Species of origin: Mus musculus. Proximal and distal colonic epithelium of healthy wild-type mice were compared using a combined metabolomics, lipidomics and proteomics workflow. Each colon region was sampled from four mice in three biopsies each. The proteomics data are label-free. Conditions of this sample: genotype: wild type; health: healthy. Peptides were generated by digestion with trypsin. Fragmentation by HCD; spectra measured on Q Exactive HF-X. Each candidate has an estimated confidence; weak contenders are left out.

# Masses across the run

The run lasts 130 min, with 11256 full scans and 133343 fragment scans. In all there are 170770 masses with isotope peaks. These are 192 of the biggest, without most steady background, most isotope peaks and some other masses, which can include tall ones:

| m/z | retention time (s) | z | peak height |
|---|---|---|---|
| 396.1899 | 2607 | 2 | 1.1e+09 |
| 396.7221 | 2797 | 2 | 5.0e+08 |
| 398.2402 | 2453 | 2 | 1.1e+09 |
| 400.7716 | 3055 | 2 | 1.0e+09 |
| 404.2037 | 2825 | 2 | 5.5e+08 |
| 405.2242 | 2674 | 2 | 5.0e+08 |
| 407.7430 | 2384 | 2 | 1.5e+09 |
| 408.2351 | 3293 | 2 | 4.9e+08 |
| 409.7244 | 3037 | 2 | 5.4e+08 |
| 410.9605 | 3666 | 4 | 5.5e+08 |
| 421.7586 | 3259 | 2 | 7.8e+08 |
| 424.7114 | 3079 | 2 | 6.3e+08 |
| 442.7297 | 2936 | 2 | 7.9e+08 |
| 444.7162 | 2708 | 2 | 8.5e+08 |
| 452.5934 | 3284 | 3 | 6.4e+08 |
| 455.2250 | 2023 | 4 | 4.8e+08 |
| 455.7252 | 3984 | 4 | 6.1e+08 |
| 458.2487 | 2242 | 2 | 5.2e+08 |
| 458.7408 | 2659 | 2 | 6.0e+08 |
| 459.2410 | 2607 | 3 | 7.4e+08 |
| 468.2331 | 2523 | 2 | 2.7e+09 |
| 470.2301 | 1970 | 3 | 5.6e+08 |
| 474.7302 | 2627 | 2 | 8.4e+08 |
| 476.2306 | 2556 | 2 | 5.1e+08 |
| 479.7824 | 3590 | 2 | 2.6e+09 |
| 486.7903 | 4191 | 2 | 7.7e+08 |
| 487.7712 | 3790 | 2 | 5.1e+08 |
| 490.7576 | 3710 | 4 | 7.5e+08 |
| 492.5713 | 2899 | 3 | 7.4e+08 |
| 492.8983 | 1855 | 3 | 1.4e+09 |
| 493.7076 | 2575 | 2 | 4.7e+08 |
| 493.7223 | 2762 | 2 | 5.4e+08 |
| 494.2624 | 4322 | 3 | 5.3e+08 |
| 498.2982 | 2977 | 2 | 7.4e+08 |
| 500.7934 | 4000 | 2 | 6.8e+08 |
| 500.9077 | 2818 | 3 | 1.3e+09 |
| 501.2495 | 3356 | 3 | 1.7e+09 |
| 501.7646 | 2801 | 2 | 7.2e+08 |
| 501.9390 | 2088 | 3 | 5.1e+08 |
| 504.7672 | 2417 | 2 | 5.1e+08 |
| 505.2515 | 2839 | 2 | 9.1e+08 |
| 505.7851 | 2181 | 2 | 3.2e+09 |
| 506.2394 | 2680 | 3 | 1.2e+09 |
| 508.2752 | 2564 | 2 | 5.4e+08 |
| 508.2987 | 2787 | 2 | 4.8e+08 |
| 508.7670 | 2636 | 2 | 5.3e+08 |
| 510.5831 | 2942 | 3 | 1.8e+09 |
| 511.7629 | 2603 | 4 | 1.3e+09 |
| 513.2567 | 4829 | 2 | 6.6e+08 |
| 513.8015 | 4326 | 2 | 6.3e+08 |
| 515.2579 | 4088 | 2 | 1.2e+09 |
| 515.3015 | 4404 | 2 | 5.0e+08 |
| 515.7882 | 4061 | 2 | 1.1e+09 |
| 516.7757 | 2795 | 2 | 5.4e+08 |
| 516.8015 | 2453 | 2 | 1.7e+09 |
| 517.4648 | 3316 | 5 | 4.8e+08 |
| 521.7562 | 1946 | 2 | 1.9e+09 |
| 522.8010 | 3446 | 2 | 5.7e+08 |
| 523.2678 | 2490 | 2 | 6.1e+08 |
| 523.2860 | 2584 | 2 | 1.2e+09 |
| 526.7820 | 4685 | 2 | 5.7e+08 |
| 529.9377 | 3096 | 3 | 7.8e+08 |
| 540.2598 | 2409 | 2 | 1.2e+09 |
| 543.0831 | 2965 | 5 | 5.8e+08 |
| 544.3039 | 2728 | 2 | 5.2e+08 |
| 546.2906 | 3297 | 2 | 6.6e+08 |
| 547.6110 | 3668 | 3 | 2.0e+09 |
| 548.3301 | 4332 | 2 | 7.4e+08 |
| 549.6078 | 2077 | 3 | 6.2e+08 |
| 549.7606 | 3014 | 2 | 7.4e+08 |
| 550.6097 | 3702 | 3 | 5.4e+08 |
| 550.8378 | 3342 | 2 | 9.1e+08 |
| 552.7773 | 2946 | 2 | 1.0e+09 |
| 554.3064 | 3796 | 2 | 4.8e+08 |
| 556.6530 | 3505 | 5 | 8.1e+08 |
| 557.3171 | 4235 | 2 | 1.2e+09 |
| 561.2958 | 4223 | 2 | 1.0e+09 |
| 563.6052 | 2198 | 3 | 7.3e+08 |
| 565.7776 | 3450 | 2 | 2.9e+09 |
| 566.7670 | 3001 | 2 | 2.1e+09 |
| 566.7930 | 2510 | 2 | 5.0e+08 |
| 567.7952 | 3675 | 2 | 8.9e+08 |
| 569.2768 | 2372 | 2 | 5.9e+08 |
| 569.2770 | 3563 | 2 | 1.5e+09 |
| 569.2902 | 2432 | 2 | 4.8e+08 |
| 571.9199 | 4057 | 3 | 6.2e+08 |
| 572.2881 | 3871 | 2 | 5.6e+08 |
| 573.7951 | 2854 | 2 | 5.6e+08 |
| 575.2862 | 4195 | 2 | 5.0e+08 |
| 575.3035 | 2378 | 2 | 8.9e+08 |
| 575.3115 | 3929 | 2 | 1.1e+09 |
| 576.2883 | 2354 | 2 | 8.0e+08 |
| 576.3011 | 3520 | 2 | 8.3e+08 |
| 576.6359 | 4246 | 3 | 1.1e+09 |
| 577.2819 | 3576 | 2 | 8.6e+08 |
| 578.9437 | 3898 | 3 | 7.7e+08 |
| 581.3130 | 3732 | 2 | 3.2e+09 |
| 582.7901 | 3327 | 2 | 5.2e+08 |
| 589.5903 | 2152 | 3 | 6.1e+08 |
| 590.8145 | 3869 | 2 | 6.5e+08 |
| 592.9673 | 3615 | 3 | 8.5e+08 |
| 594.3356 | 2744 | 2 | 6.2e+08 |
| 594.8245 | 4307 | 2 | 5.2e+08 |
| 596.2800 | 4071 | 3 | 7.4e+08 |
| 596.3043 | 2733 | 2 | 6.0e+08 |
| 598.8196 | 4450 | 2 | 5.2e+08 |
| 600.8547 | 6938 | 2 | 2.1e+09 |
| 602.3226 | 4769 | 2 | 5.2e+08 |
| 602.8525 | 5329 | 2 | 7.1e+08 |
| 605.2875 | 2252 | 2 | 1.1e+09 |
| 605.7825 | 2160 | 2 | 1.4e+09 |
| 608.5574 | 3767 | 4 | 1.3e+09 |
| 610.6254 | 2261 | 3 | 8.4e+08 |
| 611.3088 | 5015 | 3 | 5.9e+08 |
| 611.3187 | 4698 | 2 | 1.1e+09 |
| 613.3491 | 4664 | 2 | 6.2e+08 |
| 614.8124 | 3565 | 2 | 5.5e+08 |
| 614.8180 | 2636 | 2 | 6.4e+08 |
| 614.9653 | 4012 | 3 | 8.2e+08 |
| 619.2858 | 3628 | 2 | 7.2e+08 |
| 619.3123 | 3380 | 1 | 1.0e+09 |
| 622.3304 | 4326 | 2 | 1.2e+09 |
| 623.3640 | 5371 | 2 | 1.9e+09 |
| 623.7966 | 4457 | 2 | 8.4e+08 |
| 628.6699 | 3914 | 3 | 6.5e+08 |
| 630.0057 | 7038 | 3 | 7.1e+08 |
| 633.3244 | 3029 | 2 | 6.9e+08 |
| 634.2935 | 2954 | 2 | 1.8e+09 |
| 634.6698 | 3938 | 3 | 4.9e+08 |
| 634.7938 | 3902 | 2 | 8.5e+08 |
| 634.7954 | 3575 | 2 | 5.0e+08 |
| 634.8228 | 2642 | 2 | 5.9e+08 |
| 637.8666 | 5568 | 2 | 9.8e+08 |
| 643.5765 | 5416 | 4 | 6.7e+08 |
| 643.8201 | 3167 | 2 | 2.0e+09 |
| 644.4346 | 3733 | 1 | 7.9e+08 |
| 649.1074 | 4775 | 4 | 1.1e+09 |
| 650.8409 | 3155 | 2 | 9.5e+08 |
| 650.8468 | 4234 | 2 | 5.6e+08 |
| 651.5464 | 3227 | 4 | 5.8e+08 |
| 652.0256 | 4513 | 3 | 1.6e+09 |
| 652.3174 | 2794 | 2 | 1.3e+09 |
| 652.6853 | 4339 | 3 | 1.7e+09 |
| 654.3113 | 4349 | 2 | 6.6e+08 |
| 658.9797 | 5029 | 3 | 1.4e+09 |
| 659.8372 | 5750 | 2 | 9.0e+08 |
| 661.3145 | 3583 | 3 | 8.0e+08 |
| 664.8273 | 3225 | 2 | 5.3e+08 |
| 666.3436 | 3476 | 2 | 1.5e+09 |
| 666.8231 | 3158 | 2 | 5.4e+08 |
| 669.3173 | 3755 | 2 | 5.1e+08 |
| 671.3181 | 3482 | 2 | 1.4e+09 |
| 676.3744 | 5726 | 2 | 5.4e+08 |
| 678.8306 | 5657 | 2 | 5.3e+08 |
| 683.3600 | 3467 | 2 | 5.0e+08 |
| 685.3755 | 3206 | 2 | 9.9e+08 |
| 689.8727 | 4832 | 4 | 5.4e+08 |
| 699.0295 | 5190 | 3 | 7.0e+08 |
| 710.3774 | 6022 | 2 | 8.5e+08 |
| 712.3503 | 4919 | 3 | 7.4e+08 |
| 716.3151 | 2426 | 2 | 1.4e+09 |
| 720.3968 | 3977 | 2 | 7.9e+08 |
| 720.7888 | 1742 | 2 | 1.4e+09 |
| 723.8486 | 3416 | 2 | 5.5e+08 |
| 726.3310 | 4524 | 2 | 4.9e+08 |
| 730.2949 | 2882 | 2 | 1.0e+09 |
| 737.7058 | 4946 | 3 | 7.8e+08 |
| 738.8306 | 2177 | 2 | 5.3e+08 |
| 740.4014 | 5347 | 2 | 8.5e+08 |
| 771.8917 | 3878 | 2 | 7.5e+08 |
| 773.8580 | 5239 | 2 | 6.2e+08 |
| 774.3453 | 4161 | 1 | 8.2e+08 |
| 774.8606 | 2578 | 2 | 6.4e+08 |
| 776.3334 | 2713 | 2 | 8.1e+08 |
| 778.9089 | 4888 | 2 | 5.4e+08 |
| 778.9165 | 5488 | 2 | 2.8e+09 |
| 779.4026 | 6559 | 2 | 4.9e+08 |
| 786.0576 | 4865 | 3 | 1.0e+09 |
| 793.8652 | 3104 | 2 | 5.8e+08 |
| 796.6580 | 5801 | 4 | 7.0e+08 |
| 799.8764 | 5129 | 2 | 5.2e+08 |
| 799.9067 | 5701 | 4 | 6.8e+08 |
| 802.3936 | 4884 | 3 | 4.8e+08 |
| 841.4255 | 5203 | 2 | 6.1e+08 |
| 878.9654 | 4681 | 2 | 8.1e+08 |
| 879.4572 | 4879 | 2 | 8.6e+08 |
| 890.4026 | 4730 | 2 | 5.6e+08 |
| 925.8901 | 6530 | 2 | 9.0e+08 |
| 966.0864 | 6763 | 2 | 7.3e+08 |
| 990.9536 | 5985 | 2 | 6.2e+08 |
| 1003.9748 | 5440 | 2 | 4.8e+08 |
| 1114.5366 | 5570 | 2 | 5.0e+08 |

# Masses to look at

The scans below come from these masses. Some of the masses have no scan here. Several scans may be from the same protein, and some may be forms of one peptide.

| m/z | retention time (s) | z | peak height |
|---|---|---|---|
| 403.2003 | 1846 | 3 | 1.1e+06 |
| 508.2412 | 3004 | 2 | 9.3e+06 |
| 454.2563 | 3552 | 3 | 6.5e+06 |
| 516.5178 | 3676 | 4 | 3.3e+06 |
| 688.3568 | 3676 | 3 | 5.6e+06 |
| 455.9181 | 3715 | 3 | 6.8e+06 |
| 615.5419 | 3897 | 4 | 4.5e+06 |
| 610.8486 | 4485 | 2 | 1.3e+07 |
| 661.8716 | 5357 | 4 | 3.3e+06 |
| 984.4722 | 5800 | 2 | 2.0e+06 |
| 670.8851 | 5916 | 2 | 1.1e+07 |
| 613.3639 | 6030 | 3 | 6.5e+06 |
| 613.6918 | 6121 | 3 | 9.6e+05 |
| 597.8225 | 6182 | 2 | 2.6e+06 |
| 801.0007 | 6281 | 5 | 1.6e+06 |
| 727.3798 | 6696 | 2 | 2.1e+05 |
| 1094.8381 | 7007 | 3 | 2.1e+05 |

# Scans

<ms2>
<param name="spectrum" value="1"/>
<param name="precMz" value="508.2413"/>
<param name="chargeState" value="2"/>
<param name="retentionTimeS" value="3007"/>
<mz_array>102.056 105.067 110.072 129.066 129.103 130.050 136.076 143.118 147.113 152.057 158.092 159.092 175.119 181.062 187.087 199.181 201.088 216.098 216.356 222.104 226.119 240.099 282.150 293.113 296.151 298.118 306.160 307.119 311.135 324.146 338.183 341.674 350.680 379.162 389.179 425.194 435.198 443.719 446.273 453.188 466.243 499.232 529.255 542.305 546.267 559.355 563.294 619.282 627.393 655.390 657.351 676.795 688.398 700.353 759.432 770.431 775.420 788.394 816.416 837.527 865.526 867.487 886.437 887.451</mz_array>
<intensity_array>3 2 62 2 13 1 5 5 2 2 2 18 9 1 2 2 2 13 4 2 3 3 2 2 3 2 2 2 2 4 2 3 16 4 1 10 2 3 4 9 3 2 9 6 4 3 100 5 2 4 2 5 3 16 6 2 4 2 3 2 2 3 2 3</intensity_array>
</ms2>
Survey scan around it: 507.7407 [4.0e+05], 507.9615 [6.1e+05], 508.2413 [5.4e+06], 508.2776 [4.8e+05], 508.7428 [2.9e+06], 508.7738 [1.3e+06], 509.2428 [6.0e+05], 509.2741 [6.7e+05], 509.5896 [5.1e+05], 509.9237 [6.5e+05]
Call: [Acetyl]-SWHPQYR
Estimated confidence: secure
Fragment matches: y4 = 563.294 | H immonium = 110.072 | W immonium = 159.092 | y5²⁺ = 350.680 | y5 = 700.353 | a3 = 425.194 | b3 = 453.188 | y1 = 175.119 | Y immonium = 136.076 | int. WH = 324.146 | y4-NH3 = 546.267 | int. WH-CO = 296.151 | a1 = 102.056 | y6²⁺ = 443.719 | y3 = 466.243 | int. PQ = 226.119 | b2-H2O = 298.118 | parent-H2O²⁺ = 499.232 | y2 = 338.183 | y6 = 886.437 | y1-NH3 = 158.092 | y4²⁺ = 282.150 | b1 = 130.050 | int. PQY = 389.179
Apparently also in the isolation window: RIGTNLPLKPC[Carbamidomethyl]PR (3+, m/z 507.96): y4 = 529.255 | b5 = 542.305 | b6 = 655.390 | y5 = 657.351 | y6 = 770.431 | b8 = 865.526 | y7 = 867.487

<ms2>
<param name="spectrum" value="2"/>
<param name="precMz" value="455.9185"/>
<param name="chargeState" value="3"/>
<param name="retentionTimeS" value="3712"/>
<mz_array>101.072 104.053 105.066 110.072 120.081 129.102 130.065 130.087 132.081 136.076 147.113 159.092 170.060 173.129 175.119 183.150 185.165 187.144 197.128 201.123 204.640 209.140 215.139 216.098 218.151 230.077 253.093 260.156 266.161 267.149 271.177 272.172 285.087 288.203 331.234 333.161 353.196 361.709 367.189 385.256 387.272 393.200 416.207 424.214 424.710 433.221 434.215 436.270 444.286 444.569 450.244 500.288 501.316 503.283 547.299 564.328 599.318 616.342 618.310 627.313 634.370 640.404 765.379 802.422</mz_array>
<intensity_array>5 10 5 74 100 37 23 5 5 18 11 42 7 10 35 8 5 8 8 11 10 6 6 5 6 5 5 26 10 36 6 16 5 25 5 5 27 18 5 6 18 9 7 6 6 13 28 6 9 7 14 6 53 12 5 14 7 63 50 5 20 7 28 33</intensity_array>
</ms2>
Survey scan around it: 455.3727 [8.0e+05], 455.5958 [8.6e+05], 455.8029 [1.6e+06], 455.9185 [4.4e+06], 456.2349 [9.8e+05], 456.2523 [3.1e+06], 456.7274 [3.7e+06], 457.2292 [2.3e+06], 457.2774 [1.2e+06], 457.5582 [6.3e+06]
Call: HKGLQWDNVLR
Estimated confidence: secure
Fragment matches: H immonium = 110.072 | y5 = 616.342 | y4 = 501.316 | W immonium = 159.092 | y1 = 175.119 | y6 = 802.422 | y2 = 288.203 | y3 = 387.272 | parent-NH3³⁺ = 450.244 | b5 = 564.328 | b7²⁺ = 433.221 | b2 = 266.161 | y6-NH3²⁺ = 393.200 | y5-NH3 = 599.318 | b4 = 436.270 | b7-H2O²⁺ = 424.214 | y2-NH3 = 271.177 | b7-NH3²⁺ = 424.710 | b6-NH3²⁺ = 367.189 | Q immonium = 101.072 | int. DN = 230.077 | b5-NH3 = 547.299
Apparently also in the isolation window: FFDGDLAK (2+, m/z 456.73): y1 = 147.113 | y2 = 218.151 | y3 = 331.234 | y5 = 503.283 | y6 = 618.310 | y7 = 765.379

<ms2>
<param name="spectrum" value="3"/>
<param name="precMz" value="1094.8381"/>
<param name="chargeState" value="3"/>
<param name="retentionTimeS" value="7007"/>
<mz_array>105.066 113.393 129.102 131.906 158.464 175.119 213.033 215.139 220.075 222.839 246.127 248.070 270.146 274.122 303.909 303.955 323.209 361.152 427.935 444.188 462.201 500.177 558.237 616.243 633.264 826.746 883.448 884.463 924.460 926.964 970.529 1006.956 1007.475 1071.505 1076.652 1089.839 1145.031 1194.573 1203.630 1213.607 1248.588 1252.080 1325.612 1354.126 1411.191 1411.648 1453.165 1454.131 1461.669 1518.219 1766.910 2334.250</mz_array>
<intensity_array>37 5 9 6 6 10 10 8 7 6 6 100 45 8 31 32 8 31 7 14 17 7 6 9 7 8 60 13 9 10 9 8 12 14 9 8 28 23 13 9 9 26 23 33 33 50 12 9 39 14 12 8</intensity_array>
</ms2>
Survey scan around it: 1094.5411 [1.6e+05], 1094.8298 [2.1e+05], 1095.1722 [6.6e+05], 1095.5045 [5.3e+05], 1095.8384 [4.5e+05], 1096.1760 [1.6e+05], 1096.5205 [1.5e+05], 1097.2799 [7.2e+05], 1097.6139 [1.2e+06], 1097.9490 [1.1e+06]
Call: SC[Carbamidomethyl]LTNGFDVFEC[Carbamidomethyl]SPPKTENELLQMFYR
Estimated confidence: secure
Fragment matches: b2 = 248.070 | y14²⁺ = 883.448 | y24²⁺ = 1461.669 | y22²⁺ = 1354.126 | b3 = 361.152 | y18²⁺ = 1145.031 | y20²⁺ = 1252.080 | y19²⁺ = 1194.573 | y21²⁺ = 1325.612 | b4 = 462.201 | y17²⁺ = 1071.505 | y25²⁺ = 1518.219 | b4-H2O = 444.188 | y24-NH3²⁺ = 1453.165 | y1 = 175.119 | y15²⁺ = 926.964 | b6-NH3 = 616.243 | y9 = 1213.607 | y7 = 970.529 | int. LT = 215.139 | int. C[Carbamidomethyl]L = 274.122 | int. PPK = 323.209 | b6 = 633.264 | a2 = 220.075 | b5-H2O = 558.237 | int. C[Carbamidomethyl]L-CO = 246.127

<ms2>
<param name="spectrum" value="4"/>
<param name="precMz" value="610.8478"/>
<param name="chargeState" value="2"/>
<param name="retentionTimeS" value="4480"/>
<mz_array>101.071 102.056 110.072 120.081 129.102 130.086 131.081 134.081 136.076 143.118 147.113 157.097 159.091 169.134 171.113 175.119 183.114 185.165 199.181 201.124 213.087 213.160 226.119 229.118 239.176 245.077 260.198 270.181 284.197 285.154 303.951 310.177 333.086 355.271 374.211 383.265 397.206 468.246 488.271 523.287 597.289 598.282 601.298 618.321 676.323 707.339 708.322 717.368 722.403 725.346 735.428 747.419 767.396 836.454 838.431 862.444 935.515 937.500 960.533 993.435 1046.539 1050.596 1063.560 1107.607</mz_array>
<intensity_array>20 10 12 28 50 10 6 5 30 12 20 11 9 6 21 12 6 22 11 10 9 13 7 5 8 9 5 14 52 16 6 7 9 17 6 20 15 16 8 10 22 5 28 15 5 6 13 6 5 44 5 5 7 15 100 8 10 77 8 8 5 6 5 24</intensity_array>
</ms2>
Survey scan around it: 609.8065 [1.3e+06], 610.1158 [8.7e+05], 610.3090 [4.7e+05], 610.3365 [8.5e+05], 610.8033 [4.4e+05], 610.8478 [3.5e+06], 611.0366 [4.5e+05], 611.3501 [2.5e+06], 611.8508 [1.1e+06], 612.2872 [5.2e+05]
Call: LGIVLQEASYK
Estimated confidence: secure
Fragment matches: y7 = 838.431 | y8 = 937.500 | b3 = 284.197 | y1-H2O = 129.102 | y6 = 725.346 | Y immonium = 136.076 | y10 = 1107.607 | y5 = 597.289 | int. IV-CO = 185.165 | b2 = 171.113 | Q immonium = 101.071 | y1 = 147.113 | b4 = 383.265 | a4 = 355.271 | y4 = 468.246 | y3 = 397.206 | int. GIV = 270.181 | int. IV = 213.160 | y6-NH3 = 708.322 | a2 = 143.118 | E immonium = 102.056 | y1-NH3 = 130.086 | y2 = 310.177 | y6-H2O = 707.339

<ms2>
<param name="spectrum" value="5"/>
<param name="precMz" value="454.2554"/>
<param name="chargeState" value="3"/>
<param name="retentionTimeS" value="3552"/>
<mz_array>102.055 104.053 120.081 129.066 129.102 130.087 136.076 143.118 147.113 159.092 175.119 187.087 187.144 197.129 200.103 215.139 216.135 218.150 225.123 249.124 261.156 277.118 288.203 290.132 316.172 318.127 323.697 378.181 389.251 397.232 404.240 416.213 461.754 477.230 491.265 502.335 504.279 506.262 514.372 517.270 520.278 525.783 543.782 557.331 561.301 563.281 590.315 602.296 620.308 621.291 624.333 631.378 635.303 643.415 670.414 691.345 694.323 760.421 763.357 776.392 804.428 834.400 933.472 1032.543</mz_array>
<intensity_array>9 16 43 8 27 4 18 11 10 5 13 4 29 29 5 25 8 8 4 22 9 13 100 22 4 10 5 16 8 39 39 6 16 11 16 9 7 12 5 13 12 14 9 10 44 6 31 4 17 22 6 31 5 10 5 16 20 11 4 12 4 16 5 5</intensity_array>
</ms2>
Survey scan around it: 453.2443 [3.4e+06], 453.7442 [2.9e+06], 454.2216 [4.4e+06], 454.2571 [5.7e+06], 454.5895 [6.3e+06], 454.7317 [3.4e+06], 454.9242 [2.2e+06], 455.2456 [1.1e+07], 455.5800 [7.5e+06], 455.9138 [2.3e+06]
Call: LSKVELAEIC[Carbamidomethyl]AK
Estimated confidence: probable
Fragment matches: y1-H2O = 129.102 | y5 = 620.308 | y6 = 691.345 | y3 = 378.181 | y4 = 491.265 | b5 = 557.331 | y1 = 147.113 | E immonium = 102.055 | y2 = 218.150 | y11²⁺ = 624.333 | y9 = 1032.543 | y8 = 933.472 | b6 = 670.414 | y5-H2O = 602.296 | y1-NH3 = 130.087 | y7 = 804.428

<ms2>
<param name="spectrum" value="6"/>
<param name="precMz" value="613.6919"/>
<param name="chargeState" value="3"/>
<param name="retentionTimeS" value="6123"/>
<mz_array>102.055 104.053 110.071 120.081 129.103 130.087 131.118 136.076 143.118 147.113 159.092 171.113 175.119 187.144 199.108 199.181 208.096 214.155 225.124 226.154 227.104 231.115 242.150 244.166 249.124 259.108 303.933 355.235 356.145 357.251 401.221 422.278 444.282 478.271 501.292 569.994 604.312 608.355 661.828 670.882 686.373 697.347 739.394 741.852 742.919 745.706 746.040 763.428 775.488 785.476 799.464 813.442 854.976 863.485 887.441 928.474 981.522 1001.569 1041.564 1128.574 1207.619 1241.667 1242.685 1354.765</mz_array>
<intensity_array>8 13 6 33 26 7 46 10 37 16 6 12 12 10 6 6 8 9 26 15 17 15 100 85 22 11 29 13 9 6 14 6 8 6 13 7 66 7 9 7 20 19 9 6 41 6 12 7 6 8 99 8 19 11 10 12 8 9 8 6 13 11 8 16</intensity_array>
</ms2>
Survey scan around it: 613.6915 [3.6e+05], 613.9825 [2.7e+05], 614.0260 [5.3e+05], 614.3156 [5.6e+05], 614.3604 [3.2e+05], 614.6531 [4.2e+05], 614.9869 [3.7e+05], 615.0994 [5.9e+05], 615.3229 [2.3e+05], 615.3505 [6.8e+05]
Call: LQILSLRDN[Deamidated]DLISLPK
Estimated confidence: probable
Fragment matches: b2 = 242.150 | y14²⁺ = 799.464 | y2 = 244.166 | y13²⁺ = 742.919 | b2-NH3 = 225.124 | y1-H2O = 129.103 | y12²⁺ = 686.373 | y15-NH3²⁺ = 854.976 | y1 = 147.113 | y2-H2O = 226.154 | b3 = 355.235 | y15²⁺ = 863.485 | a2 = 214.155 | y4 = 444.282 | y7 = 785.476 | y1-NH3 = 130.087 | y3 = 357.251

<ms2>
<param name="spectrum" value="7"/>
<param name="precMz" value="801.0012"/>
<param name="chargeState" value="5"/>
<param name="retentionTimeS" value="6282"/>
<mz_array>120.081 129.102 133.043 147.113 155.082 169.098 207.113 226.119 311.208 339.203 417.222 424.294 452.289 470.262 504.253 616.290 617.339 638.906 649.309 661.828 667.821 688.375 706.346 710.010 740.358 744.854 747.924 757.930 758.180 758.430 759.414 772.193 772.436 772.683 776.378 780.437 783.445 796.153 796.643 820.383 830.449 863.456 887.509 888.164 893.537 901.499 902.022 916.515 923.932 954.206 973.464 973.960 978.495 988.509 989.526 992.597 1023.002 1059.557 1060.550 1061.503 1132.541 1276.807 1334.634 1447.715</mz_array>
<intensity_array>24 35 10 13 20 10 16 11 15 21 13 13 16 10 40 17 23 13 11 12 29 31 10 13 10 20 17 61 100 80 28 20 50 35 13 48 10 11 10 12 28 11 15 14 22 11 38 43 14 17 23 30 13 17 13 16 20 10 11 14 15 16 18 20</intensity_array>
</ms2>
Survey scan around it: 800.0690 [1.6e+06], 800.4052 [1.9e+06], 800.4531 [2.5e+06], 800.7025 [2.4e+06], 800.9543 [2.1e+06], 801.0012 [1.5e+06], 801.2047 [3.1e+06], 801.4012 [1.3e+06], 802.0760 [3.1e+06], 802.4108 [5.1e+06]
Call: SVHDNHFC[Carbamidomethyl]AVNPHFIAVVTEC[Carbamidomethyl]AGGGAFLVIPLHQTGK via the M+1 peak
Estimated confidence: probable
Fragment matches: y7 = 780.437 | y1-H2O = 129.102 | b17²⁺ M+1 = 973.960 | F immonium = 120.081 | b17²⁺ = 973.464 | y8 = 893.537 | b18²⁺ = 1023.002 | y15²⁺ = 747.924 | b16³⁺ = 616.290 | y9 = 992.597 | b16²⁺ = 923.932 | y1 = 147.113 | y19²⁺ = 978.495 | y17²⁺ = 863.456 | b17³⁺ = 649.309 | b2-H2O = 169.098 | y16²⁺ = 783.445 | C(cam) immonium = 133.043

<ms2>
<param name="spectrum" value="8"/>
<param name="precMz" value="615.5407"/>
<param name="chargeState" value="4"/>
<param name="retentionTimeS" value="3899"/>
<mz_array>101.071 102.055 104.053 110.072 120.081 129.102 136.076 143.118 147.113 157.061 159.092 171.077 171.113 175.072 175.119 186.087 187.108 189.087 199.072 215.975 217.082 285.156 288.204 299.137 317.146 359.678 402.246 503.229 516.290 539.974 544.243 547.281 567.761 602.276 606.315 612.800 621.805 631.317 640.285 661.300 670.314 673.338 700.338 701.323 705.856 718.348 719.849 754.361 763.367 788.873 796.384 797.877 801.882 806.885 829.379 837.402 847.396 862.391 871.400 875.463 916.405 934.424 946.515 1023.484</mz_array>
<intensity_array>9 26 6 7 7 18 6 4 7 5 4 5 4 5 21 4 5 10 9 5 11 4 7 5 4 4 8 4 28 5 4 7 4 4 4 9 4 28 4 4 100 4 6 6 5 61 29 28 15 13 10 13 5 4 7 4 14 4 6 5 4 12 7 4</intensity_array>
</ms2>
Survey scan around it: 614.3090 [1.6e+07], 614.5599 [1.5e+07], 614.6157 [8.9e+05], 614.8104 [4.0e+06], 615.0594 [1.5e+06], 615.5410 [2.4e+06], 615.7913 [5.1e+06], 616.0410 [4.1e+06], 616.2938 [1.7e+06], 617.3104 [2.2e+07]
Call: STQWHRPSLMDVSSESDNNIR
Estimated confidence: secure
Fragment matches: b11²⁺ = 670.314 | y6 = 718.348 | b12²⁺ = 719.849 | y5 = 631.317 | y4 = 516.290 | b13-H2O²⁺ = 754.361 | E immonium = 102.055 | y1 = 175.119 | b13²⁺ = 763.367 | y7 = 847.396 | b14-H2O²⁺ = 797.877 | y8 = 934.424 | int. SE = 217.082 | b6 = 796.384 | b2 = 189.087 | Q immonium = 101.071 | int. SE-H2O = 199.072 | b10²⁺ = 612.800 | y3 = 402.246 | H immonium = 110.072 | y7-H2O = 829.379 | y2 = 288.204 | b9²⁺ = 547.281 | y6-NH3 = 701.323 | b15²⁺ = 871.400 | M immonium = 104.053 | y6-H2O = 700.338 | int. VS = 187.108 | b3-H2O = 299.137 | int. SS = 175.072 | b2-H2O = 171.077 | int. SS-H2O = 157.061 | b15-H2O²⁺ = 862.391 | y6²⁺ = 359.678 | y8-H2O = 916.405 | b14²⁺ = 806.885 | b3 = 317.146 | W immonium = 159.092 | b5 = 640.285 | int. PSLMD = 544.243 | b4 = 503.229

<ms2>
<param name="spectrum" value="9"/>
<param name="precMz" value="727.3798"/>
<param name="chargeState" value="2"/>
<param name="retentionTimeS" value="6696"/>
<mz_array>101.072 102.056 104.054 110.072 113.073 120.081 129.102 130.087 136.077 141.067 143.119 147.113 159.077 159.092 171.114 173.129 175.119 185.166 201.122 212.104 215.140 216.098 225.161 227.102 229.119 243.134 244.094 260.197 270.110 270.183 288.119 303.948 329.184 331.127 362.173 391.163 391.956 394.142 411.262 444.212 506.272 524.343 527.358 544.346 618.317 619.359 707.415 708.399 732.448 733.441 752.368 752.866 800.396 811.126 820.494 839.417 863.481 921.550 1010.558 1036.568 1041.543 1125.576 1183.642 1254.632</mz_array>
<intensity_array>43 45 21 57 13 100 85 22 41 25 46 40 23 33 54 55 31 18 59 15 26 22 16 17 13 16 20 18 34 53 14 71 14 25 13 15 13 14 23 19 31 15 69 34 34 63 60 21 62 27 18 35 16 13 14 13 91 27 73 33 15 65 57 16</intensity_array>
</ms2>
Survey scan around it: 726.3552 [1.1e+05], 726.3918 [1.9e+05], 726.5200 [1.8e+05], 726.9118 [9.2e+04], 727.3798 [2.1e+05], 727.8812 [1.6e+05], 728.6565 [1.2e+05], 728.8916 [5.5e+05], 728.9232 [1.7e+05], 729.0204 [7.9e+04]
Call: LSQDFMILW[Dioxidation]LR
Estimated confidence: probable
Fragment matches: F immonium = 120.081 | y6 = 863.481 | y7 = 1010.558 | y8 = 1125.576 | y4 = 619.359 | y5 = 732.448 | b2 = 201.122 | a2 = 173.129 | Q immonium = 101.072 | y9-H2O²⁺ = 618.317 | W immonium = 159.092 | y3 = 506.272 | y1 = 175.119 | int. SQD = 331.127 | M immonium = 104.054 | b4 = 444.212 | int. QDF = 391.163 | b3 = 329.184 | int. DFM = 394.142

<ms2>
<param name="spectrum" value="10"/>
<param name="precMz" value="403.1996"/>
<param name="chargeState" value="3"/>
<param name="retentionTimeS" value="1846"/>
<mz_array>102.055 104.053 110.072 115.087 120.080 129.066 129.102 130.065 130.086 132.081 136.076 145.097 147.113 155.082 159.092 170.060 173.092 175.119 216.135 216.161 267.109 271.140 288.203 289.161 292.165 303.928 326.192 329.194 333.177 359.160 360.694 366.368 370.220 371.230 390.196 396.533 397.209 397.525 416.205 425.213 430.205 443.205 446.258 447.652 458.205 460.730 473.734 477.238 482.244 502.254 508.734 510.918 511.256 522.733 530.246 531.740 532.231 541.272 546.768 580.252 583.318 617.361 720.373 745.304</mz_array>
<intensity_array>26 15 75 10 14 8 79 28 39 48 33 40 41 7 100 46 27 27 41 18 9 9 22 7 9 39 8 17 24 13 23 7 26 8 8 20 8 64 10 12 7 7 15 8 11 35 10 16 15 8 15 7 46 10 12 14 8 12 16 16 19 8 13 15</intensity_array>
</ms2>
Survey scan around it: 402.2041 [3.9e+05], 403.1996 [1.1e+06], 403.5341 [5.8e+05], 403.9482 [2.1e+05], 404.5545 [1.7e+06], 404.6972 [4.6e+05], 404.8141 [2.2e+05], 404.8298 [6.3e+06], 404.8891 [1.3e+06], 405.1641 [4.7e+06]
Call: WTAEHHLGEK
Estimated confidence: secure
Fragment matches: W immonium = 159.092 | y1-H2O = 129.102 | H immonium = 110.072 | parent-NH3³⁺ = 397.525 | y9²⁺ = 511.256 | y1 = 147.113 | y1-NH3 = 130.086 | y8²⁺ = 460.730 | E immonium = 102.055 | y3 = 333.177 | y6²⁺ = 360.694 | y5 = 583.318 | y4 = 446.258 | y6 = 720.373 | y7²⁺ = 425.213 | y7-H2O²⁺ = 416.205 | y5²⁺ = 292.165 | y9-H2O²⁺ = 502.254

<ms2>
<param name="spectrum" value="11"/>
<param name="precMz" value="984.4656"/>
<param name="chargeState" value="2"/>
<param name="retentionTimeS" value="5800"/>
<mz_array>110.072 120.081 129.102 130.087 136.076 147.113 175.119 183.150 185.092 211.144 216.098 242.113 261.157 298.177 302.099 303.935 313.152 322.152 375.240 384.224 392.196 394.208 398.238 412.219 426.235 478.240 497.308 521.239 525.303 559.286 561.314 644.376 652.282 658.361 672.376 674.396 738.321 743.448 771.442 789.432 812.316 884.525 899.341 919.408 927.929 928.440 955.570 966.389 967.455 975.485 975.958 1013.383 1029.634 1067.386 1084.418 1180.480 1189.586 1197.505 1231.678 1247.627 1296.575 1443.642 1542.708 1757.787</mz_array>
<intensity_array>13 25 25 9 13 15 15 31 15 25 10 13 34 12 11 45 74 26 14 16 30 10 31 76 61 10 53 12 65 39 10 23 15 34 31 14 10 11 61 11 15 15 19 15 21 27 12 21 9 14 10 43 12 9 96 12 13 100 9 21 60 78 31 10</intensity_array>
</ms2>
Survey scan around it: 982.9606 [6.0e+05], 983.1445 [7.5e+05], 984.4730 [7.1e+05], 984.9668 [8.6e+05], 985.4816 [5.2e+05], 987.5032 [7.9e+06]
Call: LPSGAVFVIANSC[Carbamidomethyl]MEMNK
Estimated confidence: probable
Fragment matches: y10 = 1197.505 | y9 = 1084.418 | y12 = 1443.642 | int. PSGAV = 412.219 | int. PSGA = 313.152 | b6 = 525.303 | b5 = 426.235 | b8 = 771.442 | y11 = 1296.575 | a6 = 497.308 | y8 = 1013.383 | int. PSGAVF = 559.286 | y2 = 261.157 | a2 = 183.150 | b7 = 672.376 | a5 = 398.238 | y13 = 1542.708 | y3 = 392.196 | F immonium = 120.081 | b2 = 211.144 | y1-H2O = 129.102 | a7 = 644.376 | y17²⁺ = 927.929 | y7 = 899.341 | y5 = 652.282 | y17-NH3²⁺ = 919.408 | b9 = 884.525 | int. PS = 185.092 | y6 = 812.316 | y1 = 147.113 | int. PSG = 242.113 | b3 = 298.177 | y4 = 521.239 | y10-NH3 = 1180.480 | b10 = 955.570 | a8 = 743.448 | parent-NH3²⁺ = 975.958 | int. SGA = 216.098 | y16 = 1757.787 | y1-NH3 = 130.087 | y9-NH3 = 1067.386

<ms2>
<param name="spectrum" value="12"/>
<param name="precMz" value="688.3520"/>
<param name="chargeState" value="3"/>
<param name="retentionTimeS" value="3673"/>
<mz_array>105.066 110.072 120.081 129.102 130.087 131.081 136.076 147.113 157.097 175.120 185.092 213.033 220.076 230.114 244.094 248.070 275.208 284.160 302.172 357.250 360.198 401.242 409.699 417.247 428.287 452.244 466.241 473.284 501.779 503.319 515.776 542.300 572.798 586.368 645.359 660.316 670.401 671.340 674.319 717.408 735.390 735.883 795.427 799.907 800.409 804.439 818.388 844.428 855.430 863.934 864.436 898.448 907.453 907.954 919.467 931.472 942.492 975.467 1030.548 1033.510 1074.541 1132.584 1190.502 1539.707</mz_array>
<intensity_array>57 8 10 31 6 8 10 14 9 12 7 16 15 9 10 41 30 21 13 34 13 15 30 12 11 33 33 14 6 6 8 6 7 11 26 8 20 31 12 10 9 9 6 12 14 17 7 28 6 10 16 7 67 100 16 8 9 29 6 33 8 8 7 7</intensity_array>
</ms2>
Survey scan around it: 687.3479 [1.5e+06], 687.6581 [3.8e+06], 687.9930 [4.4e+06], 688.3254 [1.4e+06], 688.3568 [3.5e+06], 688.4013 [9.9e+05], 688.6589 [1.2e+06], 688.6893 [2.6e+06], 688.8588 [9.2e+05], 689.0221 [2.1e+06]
Call: AAASLDTAALSATDM[Oxidation]ALALNR
Estimated confidence: probable
Fragment matches: y7 = 804.439 | y8 = 919.467 | y4 = 473.284 | y1 = 175.120 | y5 = 586.368

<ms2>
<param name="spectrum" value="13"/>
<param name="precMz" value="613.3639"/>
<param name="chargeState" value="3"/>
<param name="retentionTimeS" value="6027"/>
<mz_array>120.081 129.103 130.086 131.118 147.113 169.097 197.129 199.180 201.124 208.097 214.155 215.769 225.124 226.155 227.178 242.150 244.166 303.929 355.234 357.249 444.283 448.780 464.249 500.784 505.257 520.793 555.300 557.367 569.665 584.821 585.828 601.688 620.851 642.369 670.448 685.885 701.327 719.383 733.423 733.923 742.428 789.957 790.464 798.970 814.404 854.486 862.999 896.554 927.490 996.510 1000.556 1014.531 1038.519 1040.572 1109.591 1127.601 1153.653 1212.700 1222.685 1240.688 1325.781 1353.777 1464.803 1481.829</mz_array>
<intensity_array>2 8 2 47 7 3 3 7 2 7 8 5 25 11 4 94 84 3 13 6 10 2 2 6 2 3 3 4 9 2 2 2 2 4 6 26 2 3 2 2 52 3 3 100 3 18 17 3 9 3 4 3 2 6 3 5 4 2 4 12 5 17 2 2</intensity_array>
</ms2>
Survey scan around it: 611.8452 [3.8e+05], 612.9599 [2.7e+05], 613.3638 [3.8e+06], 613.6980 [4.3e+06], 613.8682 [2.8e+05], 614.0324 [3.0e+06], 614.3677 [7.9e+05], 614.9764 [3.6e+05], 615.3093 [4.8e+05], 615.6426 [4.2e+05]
Against scan 6, the neutral mass is about 0.98 Da lighter. Recurring here: that scan's b2, b3, y1, y2, y3 and y4. Moved by the same mass, divided by the ion's charge: scan 6's y12²⁺ to 685.885, y13²⁺ to 742.428, y14²⁺ to 798.970, y15²⁺ to 862.999.
Call: LQILSLRDNDLISLPK
Estimated confidence: secure
Fragment matches: y14²⁺ = 798.970 | b2 = 242.150 | y2 = 244.166 | y13²⁺ = 742.428 | y12²⁺ = 685.885 | b2-NH3 = 225.124 | y15-NH3²⁺ = 854.486 | y15²⁺ = 862.999 | b3 = 355.234 | y2-H2O = 226.155 | y4 = 444.283 | a2 = 214.155 | y1-H2O = 129.103 | y1 = 147.113 | int. IL-CO = 199.180 | y6 = 670.448 | y3 = 357.249 | y11²⁺ = 642.369 | y5 = 557.367 | int. IL = 227.178 | y14-NH3²⁺ = 790.464 | y14-H2O²⁺ = 789.957 | int. LS = 201.124 | y10²⁺ = 585.828 | y13-H2O²⁺ M+1 = 733.923 | b13-NH3 = 1464.803 | b10²⁺ = 584.821 | b13 = 1481.829 | y13-H2O²⁺ = 733.423 | y1-NH3 = 130.086

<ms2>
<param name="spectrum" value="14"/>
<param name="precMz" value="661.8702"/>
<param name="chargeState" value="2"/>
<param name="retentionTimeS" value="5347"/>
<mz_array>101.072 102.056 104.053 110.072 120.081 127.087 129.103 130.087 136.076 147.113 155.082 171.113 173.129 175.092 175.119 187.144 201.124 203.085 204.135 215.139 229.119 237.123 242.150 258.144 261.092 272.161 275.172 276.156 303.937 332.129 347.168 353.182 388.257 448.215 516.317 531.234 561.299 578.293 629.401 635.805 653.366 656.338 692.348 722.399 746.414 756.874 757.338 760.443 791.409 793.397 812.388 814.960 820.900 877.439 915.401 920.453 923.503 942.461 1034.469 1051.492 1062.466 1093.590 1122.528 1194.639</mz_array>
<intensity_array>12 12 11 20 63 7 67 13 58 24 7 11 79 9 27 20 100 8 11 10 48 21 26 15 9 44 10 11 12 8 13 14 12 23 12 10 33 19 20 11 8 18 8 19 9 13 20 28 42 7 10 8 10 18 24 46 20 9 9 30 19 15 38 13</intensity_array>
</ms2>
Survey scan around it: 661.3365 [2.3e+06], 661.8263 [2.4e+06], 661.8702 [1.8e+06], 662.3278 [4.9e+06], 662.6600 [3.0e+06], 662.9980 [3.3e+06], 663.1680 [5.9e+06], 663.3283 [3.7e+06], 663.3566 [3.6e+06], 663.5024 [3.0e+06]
Call: KTSFLTELIDR
Estimated confidence: probable
Fragment matches: F immonium = 120.081 | y1 = 175.119 | y9 = 1093.590 | y10 = 1194.639 | E immonium = 102.056 | y4 = 516.317 | y6 = 746.414
Apparently also in the isolation window: C[Carbamidomethyl]VRDPETGFYMLQLAGK (3+, m/z 662.33): y1 = 147.113 | y2 = 204.135 | y3 = 275.172 | y4 = 388.257 | b4 = 531.234 | y6 = 629.401 | y7 = 760.443 | b8 = 915.401 | y8 = 923.503 | b9 = 1062.466

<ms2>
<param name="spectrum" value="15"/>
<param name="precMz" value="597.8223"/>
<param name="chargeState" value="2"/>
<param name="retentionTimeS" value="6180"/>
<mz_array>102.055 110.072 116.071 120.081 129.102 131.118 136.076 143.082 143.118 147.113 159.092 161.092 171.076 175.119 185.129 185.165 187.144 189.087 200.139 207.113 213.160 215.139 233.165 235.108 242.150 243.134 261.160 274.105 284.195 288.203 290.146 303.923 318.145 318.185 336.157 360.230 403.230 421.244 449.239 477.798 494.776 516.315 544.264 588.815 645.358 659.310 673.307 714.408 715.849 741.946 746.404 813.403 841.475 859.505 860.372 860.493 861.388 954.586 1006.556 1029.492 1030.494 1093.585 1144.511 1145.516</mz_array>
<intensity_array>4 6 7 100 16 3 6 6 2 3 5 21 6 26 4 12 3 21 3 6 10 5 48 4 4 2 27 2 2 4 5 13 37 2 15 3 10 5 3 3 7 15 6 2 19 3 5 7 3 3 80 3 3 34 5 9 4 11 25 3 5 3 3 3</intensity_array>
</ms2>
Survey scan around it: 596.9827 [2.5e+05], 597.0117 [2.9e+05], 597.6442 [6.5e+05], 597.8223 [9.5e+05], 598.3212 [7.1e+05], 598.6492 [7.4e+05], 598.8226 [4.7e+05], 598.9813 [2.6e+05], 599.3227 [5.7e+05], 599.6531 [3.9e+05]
Compared with scan 14, the neutral mass is about 128.10 Da lighter. Recurring here: that scan's y1, y4, y6 and y9.
Call: TSFLTELIDR
Estimated confidence: secure
Fragment matches: F immonium = 120.081 | y6 = 746.404 | int. FL-CO = 233.165 | b3-H2O = 318.145 | int. FL = 261.160 | y1 = 175.119 | y8 = 1006.556 | a2 = 161.092 | b2 = 189.087 | y5 = 645.358 | y4 = 516.315 | b3 = 336.157 | y3 = 403.230 | y8-H2O²⁺ = 494.776 | int. SF-CO = 207.113 | b2-H2O = 171.076 | y7-H2O²⁺ = 421.244 | y2 = 290.146 | int. LT = 215.139 | int. SF = 235.108 | E immonium = 102.055 | y9 = 1093.585 | y7-H2O = 841.475 | int. LT-CO = 187.144 | b4 = 449.239 | int. EL = 243.134 | parent-H2O²⁺ = 588.815

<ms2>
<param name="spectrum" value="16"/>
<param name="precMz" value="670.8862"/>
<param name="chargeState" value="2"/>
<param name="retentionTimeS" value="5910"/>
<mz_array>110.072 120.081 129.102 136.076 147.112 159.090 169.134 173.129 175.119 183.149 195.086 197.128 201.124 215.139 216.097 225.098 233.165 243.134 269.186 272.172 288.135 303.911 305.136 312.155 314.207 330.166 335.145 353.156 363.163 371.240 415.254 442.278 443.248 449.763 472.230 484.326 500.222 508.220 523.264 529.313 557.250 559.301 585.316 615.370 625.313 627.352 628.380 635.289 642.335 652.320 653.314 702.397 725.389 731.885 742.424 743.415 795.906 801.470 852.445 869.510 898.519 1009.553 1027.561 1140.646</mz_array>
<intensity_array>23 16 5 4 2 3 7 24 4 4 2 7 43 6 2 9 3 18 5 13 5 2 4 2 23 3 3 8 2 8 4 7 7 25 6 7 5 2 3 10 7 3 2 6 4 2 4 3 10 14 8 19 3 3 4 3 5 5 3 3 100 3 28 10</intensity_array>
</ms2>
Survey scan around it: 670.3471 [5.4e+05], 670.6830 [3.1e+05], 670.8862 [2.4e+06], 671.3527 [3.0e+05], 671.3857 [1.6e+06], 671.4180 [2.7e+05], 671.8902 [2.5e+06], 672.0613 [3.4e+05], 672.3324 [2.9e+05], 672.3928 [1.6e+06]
Call: SLIEPVSMIVPR
Estimated confidence: secure
Fragment matches: y8 = 898.519 | b2 = 201.124 | y9 = 1027.561 | y8²⁺ = 449.763 | a2 = 173.129 | b3 = 314.207 | y6 = 702.397 | int. IE = 243.134 | y2 = 272.172 | y10 = 1140.646 | y3 = 371.240 | y4 = 484.326 | b4 = 443.248 | int. PV = 197.128 | int. PV-CO = 169.134 | int. IE-CO = 215.139 | y5 = 615.370 | y7 = 801.470 | y1 = 175.119 | a4 = 415.254 | y9-H2O = 1009.553 | int. PVSMIV = 627.352

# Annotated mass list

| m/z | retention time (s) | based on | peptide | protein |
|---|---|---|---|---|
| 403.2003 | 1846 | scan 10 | WTAEHHLGEK | Coro2a |
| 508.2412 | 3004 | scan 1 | [Acetyl]-SWHPQYR | Coro2a |
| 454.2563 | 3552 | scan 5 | LSKVELAEIC[Carbamidomethyl]AK | Galk2 |
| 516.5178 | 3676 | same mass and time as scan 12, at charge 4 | AAASLDTAALSATDM[Oxidation]ALALNR | Ryr2 |
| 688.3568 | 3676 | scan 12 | AAASLDTAALSATDM[Oxidation]ALALNR | Ryr2 |
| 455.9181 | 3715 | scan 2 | HKGLQWDNVLR | Galk2 |
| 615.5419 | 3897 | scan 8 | STQWHRPSLMDVSSESDNNIR | Nedd4l |
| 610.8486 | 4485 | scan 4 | LGIVLQEASYK | Coro2a |
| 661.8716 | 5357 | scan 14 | KTSFLTELIDR | Stk25 |
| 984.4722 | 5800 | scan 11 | LPSGAVFVIANSC[Carbamidomethyl]MEMNK | Galk2 |
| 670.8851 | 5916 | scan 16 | SLIEPVSMIVPR | Coro2a |
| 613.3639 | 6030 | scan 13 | LQILSLRDNDLISLPK | Rsu1 |
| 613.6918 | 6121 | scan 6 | LQILSLRDN[Deamidated]DLISLPK | Rsu1 |
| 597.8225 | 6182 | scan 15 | TSFLTELIDR | Stk25 |
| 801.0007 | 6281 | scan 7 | SVHDNHFC[Carbamidomethyl]AVNPHFIAVVTEC[Carbamidomethyl]AGGGAFLVIPLHQTGK via the M+1 peak | Coro2a |
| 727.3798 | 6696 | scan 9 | LSQDFMILW[Dioxidation]LR | Nhlrc3 |
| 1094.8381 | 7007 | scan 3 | SC[Carbamidomethyl]LTNGFDVFEC[Carbamidomethyl]SPPKTENELLQMFYR | Coro2a |

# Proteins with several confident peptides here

- Scans 1, 3, 4, 7, 10 and 16: 6 peptides of Coronin-2A (Coro2a, Q8C0P5). These scans cover residues 2-8, 34-70, 211-221, 348-359 and 452-488 of its 524 residues.
- Scans 2, 5 and 11: 3 peptides of N-acetylgalactosamine kinase (Galk2, Q68FH4). These scans cover residues 166-177, 217-234 and 257-267 of its 458 residues.
- Scans 14 and 15: 2 peptides of Serine/threonine-protein kinase 25 (Stk25, Q9Z2W1). These scans cover residues 276-286 of its 426 residues.